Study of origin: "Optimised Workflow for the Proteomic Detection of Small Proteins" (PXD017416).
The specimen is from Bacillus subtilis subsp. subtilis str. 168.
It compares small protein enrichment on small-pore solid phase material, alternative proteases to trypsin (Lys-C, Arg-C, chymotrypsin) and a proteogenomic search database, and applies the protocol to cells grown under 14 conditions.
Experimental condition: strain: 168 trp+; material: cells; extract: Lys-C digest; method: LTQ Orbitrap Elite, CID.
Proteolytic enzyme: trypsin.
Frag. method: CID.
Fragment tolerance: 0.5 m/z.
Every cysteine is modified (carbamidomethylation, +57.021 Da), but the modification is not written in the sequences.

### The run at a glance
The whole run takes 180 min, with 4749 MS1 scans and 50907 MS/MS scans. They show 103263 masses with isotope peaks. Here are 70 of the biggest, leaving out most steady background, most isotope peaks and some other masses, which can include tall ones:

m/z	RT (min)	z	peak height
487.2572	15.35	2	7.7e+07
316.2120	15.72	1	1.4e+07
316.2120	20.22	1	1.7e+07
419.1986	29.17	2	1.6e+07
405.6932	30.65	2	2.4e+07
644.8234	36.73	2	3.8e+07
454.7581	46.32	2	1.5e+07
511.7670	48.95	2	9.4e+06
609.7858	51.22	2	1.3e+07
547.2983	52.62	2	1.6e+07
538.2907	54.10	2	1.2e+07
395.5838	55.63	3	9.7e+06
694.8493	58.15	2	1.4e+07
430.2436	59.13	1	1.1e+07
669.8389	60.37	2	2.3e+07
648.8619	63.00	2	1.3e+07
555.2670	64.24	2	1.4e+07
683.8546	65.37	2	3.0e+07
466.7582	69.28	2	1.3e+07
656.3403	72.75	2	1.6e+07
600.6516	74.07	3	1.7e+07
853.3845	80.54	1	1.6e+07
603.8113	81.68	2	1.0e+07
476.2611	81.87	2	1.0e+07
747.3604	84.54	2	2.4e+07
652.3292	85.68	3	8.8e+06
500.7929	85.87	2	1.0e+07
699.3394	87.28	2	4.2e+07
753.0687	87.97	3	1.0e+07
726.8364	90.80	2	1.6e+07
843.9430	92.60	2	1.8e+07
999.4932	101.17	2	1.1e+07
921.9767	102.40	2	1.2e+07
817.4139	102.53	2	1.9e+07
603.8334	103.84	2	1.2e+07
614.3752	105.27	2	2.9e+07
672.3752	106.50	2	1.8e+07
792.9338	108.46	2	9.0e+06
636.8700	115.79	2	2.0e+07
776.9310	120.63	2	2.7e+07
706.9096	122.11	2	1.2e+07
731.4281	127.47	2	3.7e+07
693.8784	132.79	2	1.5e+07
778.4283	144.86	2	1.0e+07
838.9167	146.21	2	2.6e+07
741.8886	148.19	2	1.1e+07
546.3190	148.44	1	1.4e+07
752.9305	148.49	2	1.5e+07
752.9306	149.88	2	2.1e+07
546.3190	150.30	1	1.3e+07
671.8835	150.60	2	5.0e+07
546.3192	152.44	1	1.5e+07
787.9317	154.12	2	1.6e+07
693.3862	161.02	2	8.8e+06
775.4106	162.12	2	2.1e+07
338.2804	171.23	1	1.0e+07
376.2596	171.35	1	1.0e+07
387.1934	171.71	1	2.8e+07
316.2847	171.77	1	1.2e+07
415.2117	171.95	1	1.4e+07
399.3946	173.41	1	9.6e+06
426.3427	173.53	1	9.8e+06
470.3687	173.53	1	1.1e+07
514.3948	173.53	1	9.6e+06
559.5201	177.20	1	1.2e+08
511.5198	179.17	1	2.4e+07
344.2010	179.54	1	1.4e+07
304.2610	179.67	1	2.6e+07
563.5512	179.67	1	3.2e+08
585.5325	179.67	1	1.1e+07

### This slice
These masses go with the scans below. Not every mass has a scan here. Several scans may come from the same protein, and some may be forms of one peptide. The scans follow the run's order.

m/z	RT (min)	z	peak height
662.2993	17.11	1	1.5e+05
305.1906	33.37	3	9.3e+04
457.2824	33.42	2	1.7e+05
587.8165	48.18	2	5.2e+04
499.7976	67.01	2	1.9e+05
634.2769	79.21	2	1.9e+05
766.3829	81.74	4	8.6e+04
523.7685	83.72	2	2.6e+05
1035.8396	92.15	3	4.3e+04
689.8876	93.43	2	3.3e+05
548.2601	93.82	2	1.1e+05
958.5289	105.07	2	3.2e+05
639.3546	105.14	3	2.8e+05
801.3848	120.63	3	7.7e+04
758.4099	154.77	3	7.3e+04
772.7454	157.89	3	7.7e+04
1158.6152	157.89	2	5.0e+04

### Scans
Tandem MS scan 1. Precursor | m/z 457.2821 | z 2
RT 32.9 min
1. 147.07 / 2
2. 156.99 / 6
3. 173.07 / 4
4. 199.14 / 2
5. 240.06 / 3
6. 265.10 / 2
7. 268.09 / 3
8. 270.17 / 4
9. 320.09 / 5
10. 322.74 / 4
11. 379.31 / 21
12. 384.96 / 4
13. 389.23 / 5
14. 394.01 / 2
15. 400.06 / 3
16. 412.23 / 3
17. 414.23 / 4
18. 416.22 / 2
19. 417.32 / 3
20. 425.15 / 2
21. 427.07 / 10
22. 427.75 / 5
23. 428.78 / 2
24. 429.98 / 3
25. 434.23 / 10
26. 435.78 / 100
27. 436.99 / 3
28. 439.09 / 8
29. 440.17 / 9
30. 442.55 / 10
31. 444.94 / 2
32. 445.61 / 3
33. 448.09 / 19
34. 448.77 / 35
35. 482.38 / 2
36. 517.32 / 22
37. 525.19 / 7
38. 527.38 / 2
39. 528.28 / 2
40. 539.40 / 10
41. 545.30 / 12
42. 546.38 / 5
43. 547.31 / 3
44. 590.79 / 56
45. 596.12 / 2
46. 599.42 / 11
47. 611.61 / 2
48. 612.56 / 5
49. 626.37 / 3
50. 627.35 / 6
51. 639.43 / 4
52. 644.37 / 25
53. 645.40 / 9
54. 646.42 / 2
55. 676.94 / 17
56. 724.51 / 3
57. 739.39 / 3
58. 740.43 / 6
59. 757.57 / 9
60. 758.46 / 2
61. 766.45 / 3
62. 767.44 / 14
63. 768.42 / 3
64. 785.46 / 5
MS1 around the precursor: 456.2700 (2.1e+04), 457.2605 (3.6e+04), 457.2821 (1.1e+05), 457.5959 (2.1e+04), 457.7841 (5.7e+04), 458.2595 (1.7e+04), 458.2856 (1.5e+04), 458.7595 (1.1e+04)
What it could be:
1) (carb)-IIVRGGQK [very likely]
Fragment ions: 147.07 y1 | 389.23 y4 | 545.30 y5 | 644.37 y6 | 757.57 y7 | 379.31 y7++ | 156.99 b1 | 270.17 b2 | 639.43 b6 | 767.44 b7 | 528.28 y5-NH3 | 626.37 y6-H2O | 627.35 y6-NH3 | 740.43 y7-NH3 | 448.09 precursor-H2O++ | 546.38 y5 isotope | 645.40 y6 isotope | 758.46 y7 isotope | 768.42 b7 isotope

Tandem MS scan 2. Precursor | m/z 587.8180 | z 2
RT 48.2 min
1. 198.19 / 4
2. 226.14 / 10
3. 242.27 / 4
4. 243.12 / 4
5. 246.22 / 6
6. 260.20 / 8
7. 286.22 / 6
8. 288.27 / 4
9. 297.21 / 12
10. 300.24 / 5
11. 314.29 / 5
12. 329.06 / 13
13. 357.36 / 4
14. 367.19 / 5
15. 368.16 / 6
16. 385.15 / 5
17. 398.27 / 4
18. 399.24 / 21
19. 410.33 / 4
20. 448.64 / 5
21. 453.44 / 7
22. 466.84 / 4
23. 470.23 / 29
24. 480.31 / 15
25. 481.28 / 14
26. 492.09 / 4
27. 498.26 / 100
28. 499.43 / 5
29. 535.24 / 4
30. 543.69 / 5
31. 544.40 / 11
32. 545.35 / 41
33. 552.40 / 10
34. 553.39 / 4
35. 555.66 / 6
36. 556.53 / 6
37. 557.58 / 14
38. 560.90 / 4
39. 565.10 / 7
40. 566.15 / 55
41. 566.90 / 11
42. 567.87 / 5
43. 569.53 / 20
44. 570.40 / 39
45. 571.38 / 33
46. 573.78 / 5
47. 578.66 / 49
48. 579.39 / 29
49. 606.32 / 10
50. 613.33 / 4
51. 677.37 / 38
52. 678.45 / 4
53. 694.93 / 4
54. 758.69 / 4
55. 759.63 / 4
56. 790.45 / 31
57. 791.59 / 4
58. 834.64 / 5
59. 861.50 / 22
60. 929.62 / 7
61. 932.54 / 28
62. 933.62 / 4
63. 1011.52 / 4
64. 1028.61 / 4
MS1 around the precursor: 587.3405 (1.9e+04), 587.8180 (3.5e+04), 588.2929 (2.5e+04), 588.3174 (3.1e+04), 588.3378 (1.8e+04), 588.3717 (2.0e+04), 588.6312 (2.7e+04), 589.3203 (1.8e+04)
What it could be:
1) K(carb)AAALANMDVK [likely]
2) (carb)-KAAALANMDVK [long shot]
Fragment ions for the first candidate: 246.22 y2 | 606.32 y5 | 677.37 y6 | 790.45 y7 | 861.50 y8 | 932.54 y9 | 466.84 y9++ | 243.12 b2 | 314.29 b3 | 385.15 b4 | 498.26 b5 | 929.62 b9 | 1028.61 b10 | 226.14 b2-NH3 | 297.21 b3-NH3 | 367.19 b4-H2O | 368.16 b4-NH3 | 480.31 b5-H2O | 552.40 b6-NH3 | 1011.52 b10-NH3 | 286.22 a3 | 578.66 precursor-H2O++ | 499.43 b5 isotope | 553.39 b6-NH3 isotope | 678.45 y6 isotope | 791.59 y7 isotope | 933.62 y9 isotope

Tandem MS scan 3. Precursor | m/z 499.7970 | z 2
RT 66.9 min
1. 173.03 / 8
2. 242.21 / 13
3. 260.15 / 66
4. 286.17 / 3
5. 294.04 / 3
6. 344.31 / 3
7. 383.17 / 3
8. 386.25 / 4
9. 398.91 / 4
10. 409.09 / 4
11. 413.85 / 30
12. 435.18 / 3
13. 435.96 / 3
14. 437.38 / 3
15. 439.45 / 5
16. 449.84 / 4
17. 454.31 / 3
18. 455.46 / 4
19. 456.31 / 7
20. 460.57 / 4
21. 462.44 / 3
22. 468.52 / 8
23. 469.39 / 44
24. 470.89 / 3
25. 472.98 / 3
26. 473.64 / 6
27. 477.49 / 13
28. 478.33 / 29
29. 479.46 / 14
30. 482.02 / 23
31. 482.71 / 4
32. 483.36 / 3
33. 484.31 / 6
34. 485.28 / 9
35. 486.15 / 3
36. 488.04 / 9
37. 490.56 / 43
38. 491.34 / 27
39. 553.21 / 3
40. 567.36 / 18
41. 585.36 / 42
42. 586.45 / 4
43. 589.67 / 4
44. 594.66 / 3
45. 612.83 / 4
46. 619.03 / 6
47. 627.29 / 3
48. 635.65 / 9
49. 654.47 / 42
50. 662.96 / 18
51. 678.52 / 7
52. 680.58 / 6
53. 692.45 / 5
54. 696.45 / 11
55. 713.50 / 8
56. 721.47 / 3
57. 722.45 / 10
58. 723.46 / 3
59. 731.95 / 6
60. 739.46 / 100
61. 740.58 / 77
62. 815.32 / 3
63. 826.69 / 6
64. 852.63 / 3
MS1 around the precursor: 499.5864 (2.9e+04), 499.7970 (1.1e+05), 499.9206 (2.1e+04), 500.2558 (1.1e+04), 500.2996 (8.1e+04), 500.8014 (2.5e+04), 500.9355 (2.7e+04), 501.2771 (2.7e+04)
What it could be:
1) (carb)-ELKPIDIK [very likely]
Fragment ions: 260.15 y2 | 488.04 y4 | 585.36 y5 | 713.50 y6 | 413.85 y7++ | 173.03 b1 | 286.17 b2 | 739.46 b6 | 852.63 b7 | 242.21 y2-H2O | 567.36 y5-H2O | 696.45 y6-NH3 | 721.47 b6-H2O | 722.45 b6-NH3 | 386.25 a3 | 490.56 precursor-H2O++ | 586.45 y5 isotope | 723.46 b6-NH3 isotope

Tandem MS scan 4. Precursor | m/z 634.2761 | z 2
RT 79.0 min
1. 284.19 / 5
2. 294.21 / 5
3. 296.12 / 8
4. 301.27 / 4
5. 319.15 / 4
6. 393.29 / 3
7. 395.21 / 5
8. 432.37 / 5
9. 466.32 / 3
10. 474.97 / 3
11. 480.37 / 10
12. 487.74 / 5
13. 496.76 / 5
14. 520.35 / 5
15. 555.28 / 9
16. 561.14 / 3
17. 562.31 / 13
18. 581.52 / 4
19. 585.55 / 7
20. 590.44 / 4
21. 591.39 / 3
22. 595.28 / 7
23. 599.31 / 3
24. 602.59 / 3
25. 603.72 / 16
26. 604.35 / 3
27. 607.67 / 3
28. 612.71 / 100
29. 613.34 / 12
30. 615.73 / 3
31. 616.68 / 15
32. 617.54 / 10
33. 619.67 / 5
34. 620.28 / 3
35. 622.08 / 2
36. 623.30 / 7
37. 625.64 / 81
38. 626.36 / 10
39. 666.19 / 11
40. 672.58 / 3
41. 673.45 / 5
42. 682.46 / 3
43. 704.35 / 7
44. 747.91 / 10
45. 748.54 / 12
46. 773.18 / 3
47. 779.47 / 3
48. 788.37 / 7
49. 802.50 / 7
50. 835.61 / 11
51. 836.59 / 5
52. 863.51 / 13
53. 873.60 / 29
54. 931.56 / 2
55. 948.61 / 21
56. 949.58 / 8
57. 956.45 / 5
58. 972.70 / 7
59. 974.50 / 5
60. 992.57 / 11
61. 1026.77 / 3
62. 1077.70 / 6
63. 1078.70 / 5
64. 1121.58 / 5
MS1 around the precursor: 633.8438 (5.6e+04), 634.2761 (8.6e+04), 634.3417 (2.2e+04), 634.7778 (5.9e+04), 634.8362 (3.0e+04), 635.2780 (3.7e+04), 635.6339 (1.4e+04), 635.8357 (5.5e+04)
What it could be:
1) (carb)-TMEDMHSVFK [very likely]
Fragment ions: 294.21 y2 | 393.29 y3 | 480.37 y4 | 748.54 y6 | 863.51 y7 | 992.57 y8 | 562.31 y9++ | 520.35 b4 | 788.37 b6 | 1121.58 b9 | 956.45 b8-H2O | 623.30 a5 | 625.64 precursor-H2O++

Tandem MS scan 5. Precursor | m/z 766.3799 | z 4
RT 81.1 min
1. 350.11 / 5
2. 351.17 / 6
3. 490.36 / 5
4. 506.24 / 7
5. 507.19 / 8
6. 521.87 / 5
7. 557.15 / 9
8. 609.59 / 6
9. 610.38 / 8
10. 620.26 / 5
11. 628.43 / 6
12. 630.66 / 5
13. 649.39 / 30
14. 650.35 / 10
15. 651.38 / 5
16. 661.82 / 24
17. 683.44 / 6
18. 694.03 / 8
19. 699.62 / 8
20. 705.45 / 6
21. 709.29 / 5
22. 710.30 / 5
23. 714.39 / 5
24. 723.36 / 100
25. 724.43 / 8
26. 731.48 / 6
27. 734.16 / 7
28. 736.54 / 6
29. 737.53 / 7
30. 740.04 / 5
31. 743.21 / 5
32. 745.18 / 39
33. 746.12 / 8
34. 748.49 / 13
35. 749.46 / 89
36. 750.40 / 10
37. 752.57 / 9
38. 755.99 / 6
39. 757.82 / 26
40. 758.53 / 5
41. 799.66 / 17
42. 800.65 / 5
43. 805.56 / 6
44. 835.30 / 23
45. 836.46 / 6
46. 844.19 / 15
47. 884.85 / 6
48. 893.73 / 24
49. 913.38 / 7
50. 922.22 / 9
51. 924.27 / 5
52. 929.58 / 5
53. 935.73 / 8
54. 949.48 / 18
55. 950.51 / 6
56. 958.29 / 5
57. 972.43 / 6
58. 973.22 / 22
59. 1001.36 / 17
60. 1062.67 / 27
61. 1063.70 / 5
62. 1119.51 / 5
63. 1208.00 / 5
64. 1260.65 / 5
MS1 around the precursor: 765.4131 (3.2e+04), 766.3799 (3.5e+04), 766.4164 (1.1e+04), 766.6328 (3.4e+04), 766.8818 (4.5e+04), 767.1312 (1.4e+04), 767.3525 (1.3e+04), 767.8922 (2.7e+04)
What it could be:
1) QSRQHLYEVNMGATAVGTGLNADPEYIK [near certain]
Fragment ions: 649.39 y5 | 949.48 y8 | 1062.67 y9 | 1119.51 y10 | 521.87 b8++ | 628.43 b10++ | 694.03 b11++ | 757.82 b13++ | 844.19 b15++ | 893.73 b16++ | 922.22 b17++ | 1001.36 b19++ | 1260.65 y12-NH3 | 620.26 b5-NH3 | 650.35 y5 isotope | 950.51 y8 isotope | 1063.70 y9 isotope

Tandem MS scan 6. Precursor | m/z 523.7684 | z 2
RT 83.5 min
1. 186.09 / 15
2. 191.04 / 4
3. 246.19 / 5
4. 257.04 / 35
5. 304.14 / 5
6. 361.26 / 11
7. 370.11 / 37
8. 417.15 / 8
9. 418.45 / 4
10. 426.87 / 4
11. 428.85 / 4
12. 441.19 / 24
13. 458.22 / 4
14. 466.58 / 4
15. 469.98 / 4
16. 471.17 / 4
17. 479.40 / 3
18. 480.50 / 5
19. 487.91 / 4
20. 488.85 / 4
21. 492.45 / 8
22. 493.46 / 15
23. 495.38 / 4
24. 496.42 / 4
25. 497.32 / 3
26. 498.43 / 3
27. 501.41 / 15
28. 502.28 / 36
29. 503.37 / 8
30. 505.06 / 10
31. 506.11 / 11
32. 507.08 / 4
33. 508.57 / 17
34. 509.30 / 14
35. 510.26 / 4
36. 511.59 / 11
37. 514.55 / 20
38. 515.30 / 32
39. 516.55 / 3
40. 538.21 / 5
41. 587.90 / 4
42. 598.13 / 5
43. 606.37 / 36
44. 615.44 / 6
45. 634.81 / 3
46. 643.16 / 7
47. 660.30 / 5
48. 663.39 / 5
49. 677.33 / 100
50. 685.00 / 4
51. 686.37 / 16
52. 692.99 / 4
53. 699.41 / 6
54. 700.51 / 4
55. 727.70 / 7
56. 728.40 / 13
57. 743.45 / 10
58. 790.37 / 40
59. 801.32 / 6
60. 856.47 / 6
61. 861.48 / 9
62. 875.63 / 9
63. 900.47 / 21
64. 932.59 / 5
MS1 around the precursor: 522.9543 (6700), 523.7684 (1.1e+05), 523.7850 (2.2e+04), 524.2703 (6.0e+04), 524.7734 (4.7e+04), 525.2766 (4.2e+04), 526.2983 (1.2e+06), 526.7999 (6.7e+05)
What it could be:
1) (carb)-AAALANMDVK [very likely]
Fragment ions: 246.19 y2 | 361.26 y3 | 606.37 y5 | 677.33 y6 | 790.37 y7 | 861.48 y8 | 932.59 y9 | 186.09 b2 | 257.04 b3 | 370.11 b4 | 441.19 b5 | 686.37 b7 | 801.32 b8 | 900.47 b9 | 660.30 y6-NH3 | 538.21 b6-NH3

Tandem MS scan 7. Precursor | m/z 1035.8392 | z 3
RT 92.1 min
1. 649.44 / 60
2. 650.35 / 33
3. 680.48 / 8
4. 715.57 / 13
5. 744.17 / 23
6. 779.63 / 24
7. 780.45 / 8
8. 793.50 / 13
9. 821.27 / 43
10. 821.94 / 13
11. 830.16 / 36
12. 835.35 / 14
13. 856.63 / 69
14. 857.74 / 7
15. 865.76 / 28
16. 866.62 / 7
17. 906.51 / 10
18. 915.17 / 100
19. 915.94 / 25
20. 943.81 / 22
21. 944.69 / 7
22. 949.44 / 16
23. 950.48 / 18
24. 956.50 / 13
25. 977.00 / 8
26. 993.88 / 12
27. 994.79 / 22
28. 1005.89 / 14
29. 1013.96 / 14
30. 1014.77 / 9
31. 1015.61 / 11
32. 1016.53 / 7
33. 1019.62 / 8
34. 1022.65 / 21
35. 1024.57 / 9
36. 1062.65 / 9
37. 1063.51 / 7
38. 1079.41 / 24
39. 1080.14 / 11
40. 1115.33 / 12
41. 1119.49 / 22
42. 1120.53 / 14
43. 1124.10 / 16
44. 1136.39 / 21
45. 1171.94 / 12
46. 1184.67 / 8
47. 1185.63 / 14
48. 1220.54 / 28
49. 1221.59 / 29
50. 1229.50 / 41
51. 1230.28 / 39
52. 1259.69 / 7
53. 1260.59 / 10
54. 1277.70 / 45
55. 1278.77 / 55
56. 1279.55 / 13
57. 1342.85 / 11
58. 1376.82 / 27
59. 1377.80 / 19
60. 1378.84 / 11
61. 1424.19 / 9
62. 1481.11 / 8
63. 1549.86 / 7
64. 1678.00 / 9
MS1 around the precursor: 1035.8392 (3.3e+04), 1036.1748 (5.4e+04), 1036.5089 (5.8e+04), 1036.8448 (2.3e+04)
Relative to scan 5, this peptide measures about 43.01 Da heavier. Recurring here: scan 5's y5, y8, y9 and y10. Moved by the same mass, divided by the ion's charge: scan 5's b13++ to 779.63, b15++ to 865.76, b16++ to 915.17, b19++ to 1022.65.
What it could be:
1) (carb)-QSRQHLYEVNMGATAVGTGLNADPEYIK [very likely]
Fragment ions: 649.44 y5 | 835.35 y7 | 949.44 y8 | 1062.65 y9 | 1119.49 y10 | 1220.54 y11 | 1277.70 y12 | 1376.82 y13 | 680.48 b5 | 793.50 b6 | 956.50 b7 | 1184.67 b9 | 744.17 b12++ | 779.63 b13++ | 830.16 b14++ | 865.76 b15++ | 915.17 b16++ | 1022.65 b19++ | 1079.41 b20++ | 1136.39 b21++ | 1171.94 b22++ | 1229.50 b23++ | 1259.69 y12-H2O | 1260.59 y12-NH3 | 856.63 b15-H2O++ | 715.57 b11++ or y14-H2O++ | 650.35 y5 isotope | 1063.51 y9 isotope | 1120.53 y10 isotope | 1377.80 y13 isotope

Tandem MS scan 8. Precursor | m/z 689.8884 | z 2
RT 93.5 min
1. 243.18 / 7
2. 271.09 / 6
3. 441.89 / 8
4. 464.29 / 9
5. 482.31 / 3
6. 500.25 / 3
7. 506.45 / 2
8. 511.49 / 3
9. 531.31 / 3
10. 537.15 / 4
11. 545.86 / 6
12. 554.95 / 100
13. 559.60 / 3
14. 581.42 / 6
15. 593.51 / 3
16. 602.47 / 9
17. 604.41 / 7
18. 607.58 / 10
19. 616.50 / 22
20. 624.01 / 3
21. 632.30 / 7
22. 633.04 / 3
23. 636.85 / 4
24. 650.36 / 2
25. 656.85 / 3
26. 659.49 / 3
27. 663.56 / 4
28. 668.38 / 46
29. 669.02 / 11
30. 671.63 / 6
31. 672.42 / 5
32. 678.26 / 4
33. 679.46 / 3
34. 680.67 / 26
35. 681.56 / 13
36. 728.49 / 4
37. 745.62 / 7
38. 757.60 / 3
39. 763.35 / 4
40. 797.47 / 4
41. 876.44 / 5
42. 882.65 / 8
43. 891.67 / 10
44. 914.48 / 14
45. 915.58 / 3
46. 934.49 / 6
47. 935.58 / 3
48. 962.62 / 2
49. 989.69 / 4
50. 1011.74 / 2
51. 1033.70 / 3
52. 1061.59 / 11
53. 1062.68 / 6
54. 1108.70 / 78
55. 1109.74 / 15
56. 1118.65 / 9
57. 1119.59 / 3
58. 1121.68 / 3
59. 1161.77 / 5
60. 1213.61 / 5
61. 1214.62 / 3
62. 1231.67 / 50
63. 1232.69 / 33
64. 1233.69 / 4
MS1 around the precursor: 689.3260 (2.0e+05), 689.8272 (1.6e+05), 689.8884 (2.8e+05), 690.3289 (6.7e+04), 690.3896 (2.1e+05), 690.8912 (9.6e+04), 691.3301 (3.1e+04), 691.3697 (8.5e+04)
What it could be:
1) (carb)-GAVPEHLTSLIAK [likely]
Fragment ions: 531.31 y5 | 745.62 y7 | 882.65 y8 | 441.89 y8++ | 1011.74 y9 | 506.45 y9++ | 1108.70 y10 | 554.95 y10++ | 271.09 b3 | 1161.77 b11 | 728.49 y7-NH3 | 616.50 b6-H2O | 243.18 a3 | 680.67 precursor-H2O++ | 1109.74 y10 isotope

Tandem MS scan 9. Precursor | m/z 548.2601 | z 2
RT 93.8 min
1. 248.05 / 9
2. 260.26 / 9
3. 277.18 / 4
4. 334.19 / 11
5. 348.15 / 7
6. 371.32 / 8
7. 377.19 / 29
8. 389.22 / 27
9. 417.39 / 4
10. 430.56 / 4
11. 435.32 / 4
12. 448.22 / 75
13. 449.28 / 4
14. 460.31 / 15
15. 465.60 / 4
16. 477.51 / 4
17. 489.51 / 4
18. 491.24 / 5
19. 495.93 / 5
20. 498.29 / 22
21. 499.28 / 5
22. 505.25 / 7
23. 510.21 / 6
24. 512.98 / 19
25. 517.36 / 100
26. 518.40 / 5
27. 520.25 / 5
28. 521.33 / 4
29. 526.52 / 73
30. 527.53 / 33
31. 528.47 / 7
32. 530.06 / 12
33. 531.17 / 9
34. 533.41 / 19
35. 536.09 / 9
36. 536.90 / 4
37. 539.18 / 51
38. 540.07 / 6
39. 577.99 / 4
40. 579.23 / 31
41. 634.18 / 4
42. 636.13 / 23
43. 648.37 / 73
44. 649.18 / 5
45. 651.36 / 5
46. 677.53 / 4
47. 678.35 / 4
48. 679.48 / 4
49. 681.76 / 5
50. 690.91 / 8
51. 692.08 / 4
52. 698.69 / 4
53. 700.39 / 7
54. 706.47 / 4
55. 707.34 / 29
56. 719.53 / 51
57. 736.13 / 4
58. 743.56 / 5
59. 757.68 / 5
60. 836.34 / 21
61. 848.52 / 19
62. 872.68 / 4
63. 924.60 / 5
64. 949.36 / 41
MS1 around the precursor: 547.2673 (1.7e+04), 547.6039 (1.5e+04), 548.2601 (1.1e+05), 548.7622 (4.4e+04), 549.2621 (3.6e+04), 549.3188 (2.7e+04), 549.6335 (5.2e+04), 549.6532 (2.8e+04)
What it could be:
1) (carb)-GFEAMGAEIK [very likely]
Fragment ions: 260.26 y2 | 389.22 y3 | 460.31 y4 | 517.36 y5 | 648.37 y6 | 719.53 y7 | 848.52 y8 | 498.29 y9++ | 248.05 b2 | 377.19 b3 | 448.22 b4 | 579.23 b5 | 636.13 b6 | 707.34 b7 | 836.34 b8 | 949.36 b9 | 371.32 y3-H2O | 539.18 precursor-H2O++ | 449.28 b4 isotope | 518.40 y5 isotope | 649.18 y6 isotope

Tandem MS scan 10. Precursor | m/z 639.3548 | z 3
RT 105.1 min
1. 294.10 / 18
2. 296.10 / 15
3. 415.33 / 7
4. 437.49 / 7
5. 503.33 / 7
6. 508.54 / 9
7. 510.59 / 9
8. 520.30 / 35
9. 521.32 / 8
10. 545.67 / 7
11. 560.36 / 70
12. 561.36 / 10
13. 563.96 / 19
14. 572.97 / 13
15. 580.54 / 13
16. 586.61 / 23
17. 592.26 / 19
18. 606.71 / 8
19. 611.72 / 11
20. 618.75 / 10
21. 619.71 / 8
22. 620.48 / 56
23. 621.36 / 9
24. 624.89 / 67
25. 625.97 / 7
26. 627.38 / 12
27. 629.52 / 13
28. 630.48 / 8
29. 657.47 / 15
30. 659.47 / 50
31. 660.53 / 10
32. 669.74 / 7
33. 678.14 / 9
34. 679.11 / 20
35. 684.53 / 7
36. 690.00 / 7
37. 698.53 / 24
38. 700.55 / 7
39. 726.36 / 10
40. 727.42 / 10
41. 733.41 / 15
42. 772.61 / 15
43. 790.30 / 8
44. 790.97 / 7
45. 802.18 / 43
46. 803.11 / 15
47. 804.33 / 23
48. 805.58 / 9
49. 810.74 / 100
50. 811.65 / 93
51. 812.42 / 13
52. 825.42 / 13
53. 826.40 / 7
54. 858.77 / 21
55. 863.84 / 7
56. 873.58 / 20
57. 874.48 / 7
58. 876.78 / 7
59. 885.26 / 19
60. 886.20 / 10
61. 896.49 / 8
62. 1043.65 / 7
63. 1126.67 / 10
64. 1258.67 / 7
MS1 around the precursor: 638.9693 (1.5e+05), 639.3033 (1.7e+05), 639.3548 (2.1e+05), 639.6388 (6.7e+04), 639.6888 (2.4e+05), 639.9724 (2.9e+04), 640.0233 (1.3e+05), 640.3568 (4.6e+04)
What it could be:
1) AEITFK(carb)GGPVTLVGQEVK [very likely]
Fragment ions: 503.33 y4 | 560.36 y5 | 659.47 y6 | 772.61 y7 | 873.58 y8 | 437.49 y8++ | 1126.67 y11 | 592.26 y12++ | 678.14 y13++ | 802.18 y15++ | 858.77 y16++ | 415.33 b4 | 733.41 b6 | 1043.65 b10 | 629.52 b12++ | 679.11 b13++ | 620.48 b12-H2O++ | 698.53 b14-H2O++ | 563.96 y11++ or b11-H2O++ | 572.97 b11++ or y16+++ | 561.36 y5 isotope | 660.53 y6 isotope | 874.48 y8 isotope

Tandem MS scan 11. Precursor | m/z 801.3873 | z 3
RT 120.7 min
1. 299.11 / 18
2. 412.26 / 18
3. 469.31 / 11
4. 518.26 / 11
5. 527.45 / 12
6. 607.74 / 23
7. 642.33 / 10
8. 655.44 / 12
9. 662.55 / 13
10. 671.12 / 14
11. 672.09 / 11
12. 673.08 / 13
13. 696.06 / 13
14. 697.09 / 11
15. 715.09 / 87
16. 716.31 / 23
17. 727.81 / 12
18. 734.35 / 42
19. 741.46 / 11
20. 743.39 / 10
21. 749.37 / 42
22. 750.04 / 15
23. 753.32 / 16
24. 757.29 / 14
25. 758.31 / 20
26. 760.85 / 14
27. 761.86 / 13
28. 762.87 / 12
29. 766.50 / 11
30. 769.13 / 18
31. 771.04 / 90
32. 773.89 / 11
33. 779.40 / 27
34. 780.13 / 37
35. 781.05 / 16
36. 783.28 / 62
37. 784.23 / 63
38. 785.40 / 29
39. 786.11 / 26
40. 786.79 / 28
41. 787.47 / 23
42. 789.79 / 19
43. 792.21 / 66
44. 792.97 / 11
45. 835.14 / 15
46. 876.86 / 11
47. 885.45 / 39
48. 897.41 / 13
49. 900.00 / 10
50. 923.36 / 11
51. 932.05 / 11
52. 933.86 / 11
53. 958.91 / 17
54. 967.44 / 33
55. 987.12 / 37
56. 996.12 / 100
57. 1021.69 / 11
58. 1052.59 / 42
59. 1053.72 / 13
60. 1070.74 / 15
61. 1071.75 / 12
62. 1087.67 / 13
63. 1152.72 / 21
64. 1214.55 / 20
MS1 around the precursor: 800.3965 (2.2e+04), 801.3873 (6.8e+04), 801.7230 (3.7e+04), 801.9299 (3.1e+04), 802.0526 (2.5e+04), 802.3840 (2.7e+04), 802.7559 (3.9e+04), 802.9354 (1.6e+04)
What it could be:
1) (carb)-LAALGADIERVNDESASEQENK [very likely]
Fragment ions: 518.26 y4 | 734.35 y6 | 753.32 y13++ | 932.05 y16++ | 967.44 y17++ | 996.12 y18++ | 1052.59 y19++ | 749.37 y21+++ | 299.11 b3 | 412.26 b4 | 469.31 b5 | 655.44 b7 | 897.41 b9 | 527.45 b10++ | 1152.72 b11 | 835.14 b16++ | 787.47 y7-H2O

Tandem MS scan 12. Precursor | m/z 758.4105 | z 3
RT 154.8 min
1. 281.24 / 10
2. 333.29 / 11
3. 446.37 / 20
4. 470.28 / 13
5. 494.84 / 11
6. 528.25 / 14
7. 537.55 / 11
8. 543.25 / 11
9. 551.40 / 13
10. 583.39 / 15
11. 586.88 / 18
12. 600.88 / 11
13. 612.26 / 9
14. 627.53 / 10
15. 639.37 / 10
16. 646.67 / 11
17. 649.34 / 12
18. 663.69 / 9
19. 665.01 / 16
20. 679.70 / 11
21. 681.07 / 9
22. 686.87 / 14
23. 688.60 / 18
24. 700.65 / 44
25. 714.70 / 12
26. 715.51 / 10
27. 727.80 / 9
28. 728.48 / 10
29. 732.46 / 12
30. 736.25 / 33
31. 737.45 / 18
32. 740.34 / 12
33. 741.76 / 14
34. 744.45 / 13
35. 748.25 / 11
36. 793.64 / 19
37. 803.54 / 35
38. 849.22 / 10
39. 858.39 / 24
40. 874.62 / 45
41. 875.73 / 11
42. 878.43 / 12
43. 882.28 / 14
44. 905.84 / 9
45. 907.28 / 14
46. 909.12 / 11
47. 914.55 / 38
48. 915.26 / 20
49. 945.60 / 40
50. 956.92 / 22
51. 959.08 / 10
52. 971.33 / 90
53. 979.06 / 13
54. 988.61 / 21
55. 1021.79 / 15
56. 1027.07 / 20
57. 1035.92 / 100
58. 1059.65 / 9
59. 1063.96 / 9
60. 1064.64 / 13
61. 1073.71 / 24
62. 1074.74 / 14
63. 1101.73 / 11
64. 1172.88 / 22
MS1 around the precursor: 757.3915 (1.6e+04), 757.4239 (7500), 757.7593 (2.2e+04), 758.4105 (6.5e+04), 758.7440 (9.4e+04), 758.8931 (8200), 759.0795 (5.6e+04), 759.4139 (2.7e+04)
What it could be:
1) RLYEGIGQAIVQAADEILEGK [near certain]
Fragment ions: 333.29 y3 | 446.37 y4 | 688.60 y6 | 803.54 y7 | 874.62 y8 | 945.60 y9 | 1073.71 y10 | 537.55 y10++ | 586.88 y11++ | 732.46 b6 | 988.61 b9 | 1101.73 b10 | 551.40 b10++ | 600.88 b11++ | 665.01 b12++ | 700.65 b13++ | 736.25 b14++ | 793.64 b15++ | 858.39 b16++ | 914.55 b17++ | 971.33 b18++ | 1035.92 b19++ | 849.22 b16-H2O++ | 875.73 y8 isotope | 1074.74 y10 isotope

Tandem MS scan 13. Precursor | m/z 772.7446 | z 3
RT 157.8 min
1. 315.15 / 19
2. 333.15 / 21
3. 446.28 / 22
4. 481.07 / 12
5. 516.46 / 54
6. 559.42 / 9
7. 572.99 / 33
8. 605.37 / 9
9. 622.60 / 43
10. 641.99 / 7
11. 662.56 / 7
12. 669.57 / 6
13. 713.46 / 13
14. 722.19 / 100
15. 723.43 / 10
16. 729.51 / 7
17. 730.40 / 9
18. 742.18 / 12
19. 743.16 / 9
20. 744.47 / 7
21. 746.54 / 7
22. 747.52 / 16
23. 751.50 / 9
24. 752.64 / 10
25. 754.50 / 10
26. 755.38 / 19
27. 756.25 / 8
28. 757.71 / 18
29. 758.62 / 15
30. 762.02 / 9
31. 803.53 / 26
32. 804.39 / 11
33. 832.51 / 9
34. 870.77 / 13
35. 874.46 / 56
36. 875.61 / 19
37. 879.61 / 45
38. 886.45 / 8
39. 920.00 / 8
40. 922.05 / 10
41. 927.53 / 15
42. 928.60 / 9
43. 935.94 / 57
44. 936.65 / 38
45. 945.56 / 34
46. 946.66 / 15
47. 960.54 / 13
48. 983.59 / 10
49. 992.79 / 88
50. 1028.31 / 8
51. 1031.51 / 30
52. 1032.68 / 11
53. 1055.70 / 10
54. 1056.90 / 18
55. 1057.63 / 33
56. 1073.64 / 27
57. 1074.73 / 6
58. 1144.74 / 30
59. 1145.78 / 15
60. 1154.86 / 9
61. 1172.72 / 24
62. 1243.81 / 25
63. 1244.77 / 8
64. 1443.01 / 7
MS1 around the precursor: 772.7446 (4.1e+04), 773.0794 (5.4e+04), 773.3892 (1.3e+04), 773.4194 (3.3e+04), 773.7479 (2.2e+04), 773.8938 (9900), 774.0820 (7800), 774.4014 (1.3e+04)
Relative to scan 12, this peptide measures about 43.00 Da heavier. The peaks in common include that scan's y3, y4, y7, y8, y9 and y10. Moved by the same mass, divided by the ion's charge: scan 12's b9 to 1031.51, b10 to 1144.74, b10++ to 572.99, b11++ to 622.60, b13++ to 722.19.
What it could be:
1) (carb)-RLYEGIGQAIVQAADEILEGK [likely]
Fragment ions: 333.15 y3 | 446.28 y4 | 559.42 y5 | 803.53 y7 | 874.46 y8 | 945.56 y9 | 1073.64 y10 | 1172.72 y11 | 605.37 b4 | 662.56 b5 | 832.51 b7 | 960.54 b8 | 481.07 b8++ | 1031.51 b9 | 516.46 b9++ | 1144.74 b10 | 572.99 b10++ | 1243.81 b11 | 622.60 b11++ | 1443.01 b13 | 722.19 b13++ | 757.71 b14++ | 879.61 b16++ | 935.94 b17++ | 992.79 b18++ | 315.15 y3-H2O | 983.59 b18-H2O++ | 747.52 a6 | 804.39 y7 isotope | 875.61 y8 isotope | 946.66 y9 isotope | 1032.68 b9 isotope | 1074.73 y10 isotope | 1145.78 b10 isotope | 1244.77 b11 isotope

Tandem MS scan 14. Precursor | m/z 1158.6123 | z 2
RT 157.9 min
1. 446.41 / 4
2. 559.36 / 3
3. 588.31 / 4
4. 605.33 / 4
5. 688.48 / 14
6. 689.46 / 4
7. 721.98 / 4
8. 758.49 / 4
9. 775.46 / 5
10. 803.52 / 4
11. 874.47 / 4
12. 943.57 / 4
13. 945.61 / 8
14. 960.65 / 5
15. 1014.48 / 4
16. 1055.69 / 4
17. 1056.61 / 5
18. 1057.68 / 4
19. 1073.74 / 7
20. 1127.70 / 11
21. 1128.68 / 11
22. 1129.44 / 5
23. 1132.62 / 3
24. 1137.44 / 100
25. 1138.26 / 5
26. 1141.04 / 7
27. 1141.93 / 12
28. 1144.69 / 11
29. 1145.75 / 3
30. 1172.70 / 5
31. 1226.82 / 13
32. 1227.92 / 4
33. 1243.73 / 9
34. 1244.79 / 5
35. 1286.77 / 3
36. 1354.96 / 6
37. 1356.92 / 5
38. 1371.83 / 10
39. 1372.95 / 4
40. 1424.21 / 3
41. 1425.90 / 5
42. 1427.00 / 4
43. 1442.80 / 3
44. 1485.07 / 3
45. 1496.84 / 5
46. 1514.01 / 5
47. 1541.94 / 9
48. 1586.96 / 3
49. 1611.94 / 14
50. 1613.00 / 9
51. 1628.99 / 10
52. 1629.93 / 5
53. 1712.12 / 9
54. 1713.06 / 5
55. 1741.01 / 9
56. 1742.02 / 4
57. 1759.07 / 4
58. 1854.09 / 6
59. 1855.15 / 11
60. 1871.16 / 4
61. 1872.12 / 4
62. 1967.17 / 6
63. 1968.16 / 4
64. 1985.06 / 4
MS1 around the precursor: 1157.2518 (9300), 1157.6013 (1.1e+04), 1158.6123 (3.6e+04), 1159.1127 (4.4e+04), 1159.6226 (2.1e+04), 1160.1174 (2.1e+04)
Compared with scan 12, the neutral mass is about 43.00 Da heavier. Shared peaks include that scan's y4, y6, y7, y8, y9 and y10. Moved by the same mass: scan 12's b6 to 775.46, b10 to 1144.69.
What it could be:
1) (carb)-RLYEGIGQAIVQAADEILEGK [very likely]
Fragment ions: 446.41 y4 | 559.36 y5 | 688.48 y6 | 803.52 y7 | 874.47 y8 | 945.61 y9 | 1073.74 y10 | 1172.70 y11 | 1356.92 y13 | 1541.94 y15 | 1712.12 y17 | 605.33 b4 | 775.46 b6 | 960.65 b8 | 1144.69 b10 | 1243.73 b11 | 1371.83 b12 | 1442.80 b13 | 1514.01 b14 | 1628.99 b15 | 1871.16 b17 | 1055.69 y10-H2O | 1056.61 y10-NH3 | 588.31 b4-NH3 | 758.49 b6-NH3 | 943.57 b8-NH3 | 1014.48 b9-NH3 | 1127.70 b10-NH3 | 1226.82 b11-NH3 | 1354.96 b12-NH3 | 1425.90 b13-NH3 | 1496.84 b14-NH3 | 1611.94 b15-NH3 | 1741.01 b16-NH3 | 1854.09 b17-NH3 | 1967.17 b18-NH3 | 689.46 y6 isotope | 1057.68 y10-NH3 isotope | 1145.75 b10 isotope | 1227.92 b11-NH3 isotope | 1244.79 b11 isotope | 1372.95 b12 isotope | 1427.00 b13-NH3 isotope | 1613.00 b15-NH3 isotope | 1629.93 b15 isotope | 1713.06 y17 isotope | 1742.02 b16-NH3 isotope | 1872.12 b17 isotope | 1968.16 b18-NH3 isotope

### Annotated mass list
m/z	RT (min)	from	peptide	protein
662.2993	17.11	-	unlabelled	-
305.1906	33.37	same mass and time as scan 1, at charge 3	(carb)-IIVRGGQK	murAA
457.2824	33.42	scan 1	(carb)-IIVRGGQK	murAA
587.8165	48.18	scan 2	K(carb)AAALANMDVK (site uncertain)	ansB
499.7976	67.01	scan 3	(carb)-ELKPIDIK	murAA
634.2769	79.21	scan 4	(carb)-TMEDMHSVFK	ansB
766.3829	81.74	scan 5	QSRQHLYEVNMGATAVGTGLNADPEYIK	ansB
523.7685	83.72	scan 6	(carb)-AAALANMDVK	ansB
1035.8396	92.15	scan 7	(carb)-QSRQHLYEVNMGATAVGTGLNADPEYIK	ansB
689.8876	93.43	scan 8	(carb)-GAVPEHLTSLIAK (uncertain)	murAA, if the peptide is right
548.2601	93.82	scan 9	(carb)-GFEAMGAEIK	murAA
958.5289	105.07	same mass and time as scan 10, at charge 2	AEITFK(carb)GGPVTLVGQEVK	tpx
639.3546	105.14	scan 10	AEITFK(carb)GGPVTLVGQEVK	tpx
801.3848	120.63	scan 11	(carb)-LAALGADIERVNDESASEQENK	murAA
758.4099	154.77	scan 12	RLYEGIGQAIVQAADEILEGK	ansB
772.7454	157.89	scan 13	(carb)-RLYEGIGQAIVQAADEILEGK (uncertain)	ansB, if the peptide is right
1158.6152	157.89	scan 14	(carb)-RLYEGIGQAIVQAADEILEGK	ansB

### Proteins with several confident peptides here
- Scans 1, 3, 9 and 11: 4 peptides of UDP-N-acetylglucosamine 1-carboxyvinyltransferase 1 (murAA, P70965). These scans cover residues 4-11, 130-139, 289-296 and 407-428 of its 436 residues. Scan 8 may belong here too.
- Scans 2, 4, 5, 6, 7, 12 and 14: 5 peptides of Aspartate ammonia-lyase (ansB, P26899). These scans cover residues 57-88, 166-175 and 220-247 of its 475 residues. Scan 13 may belong here too.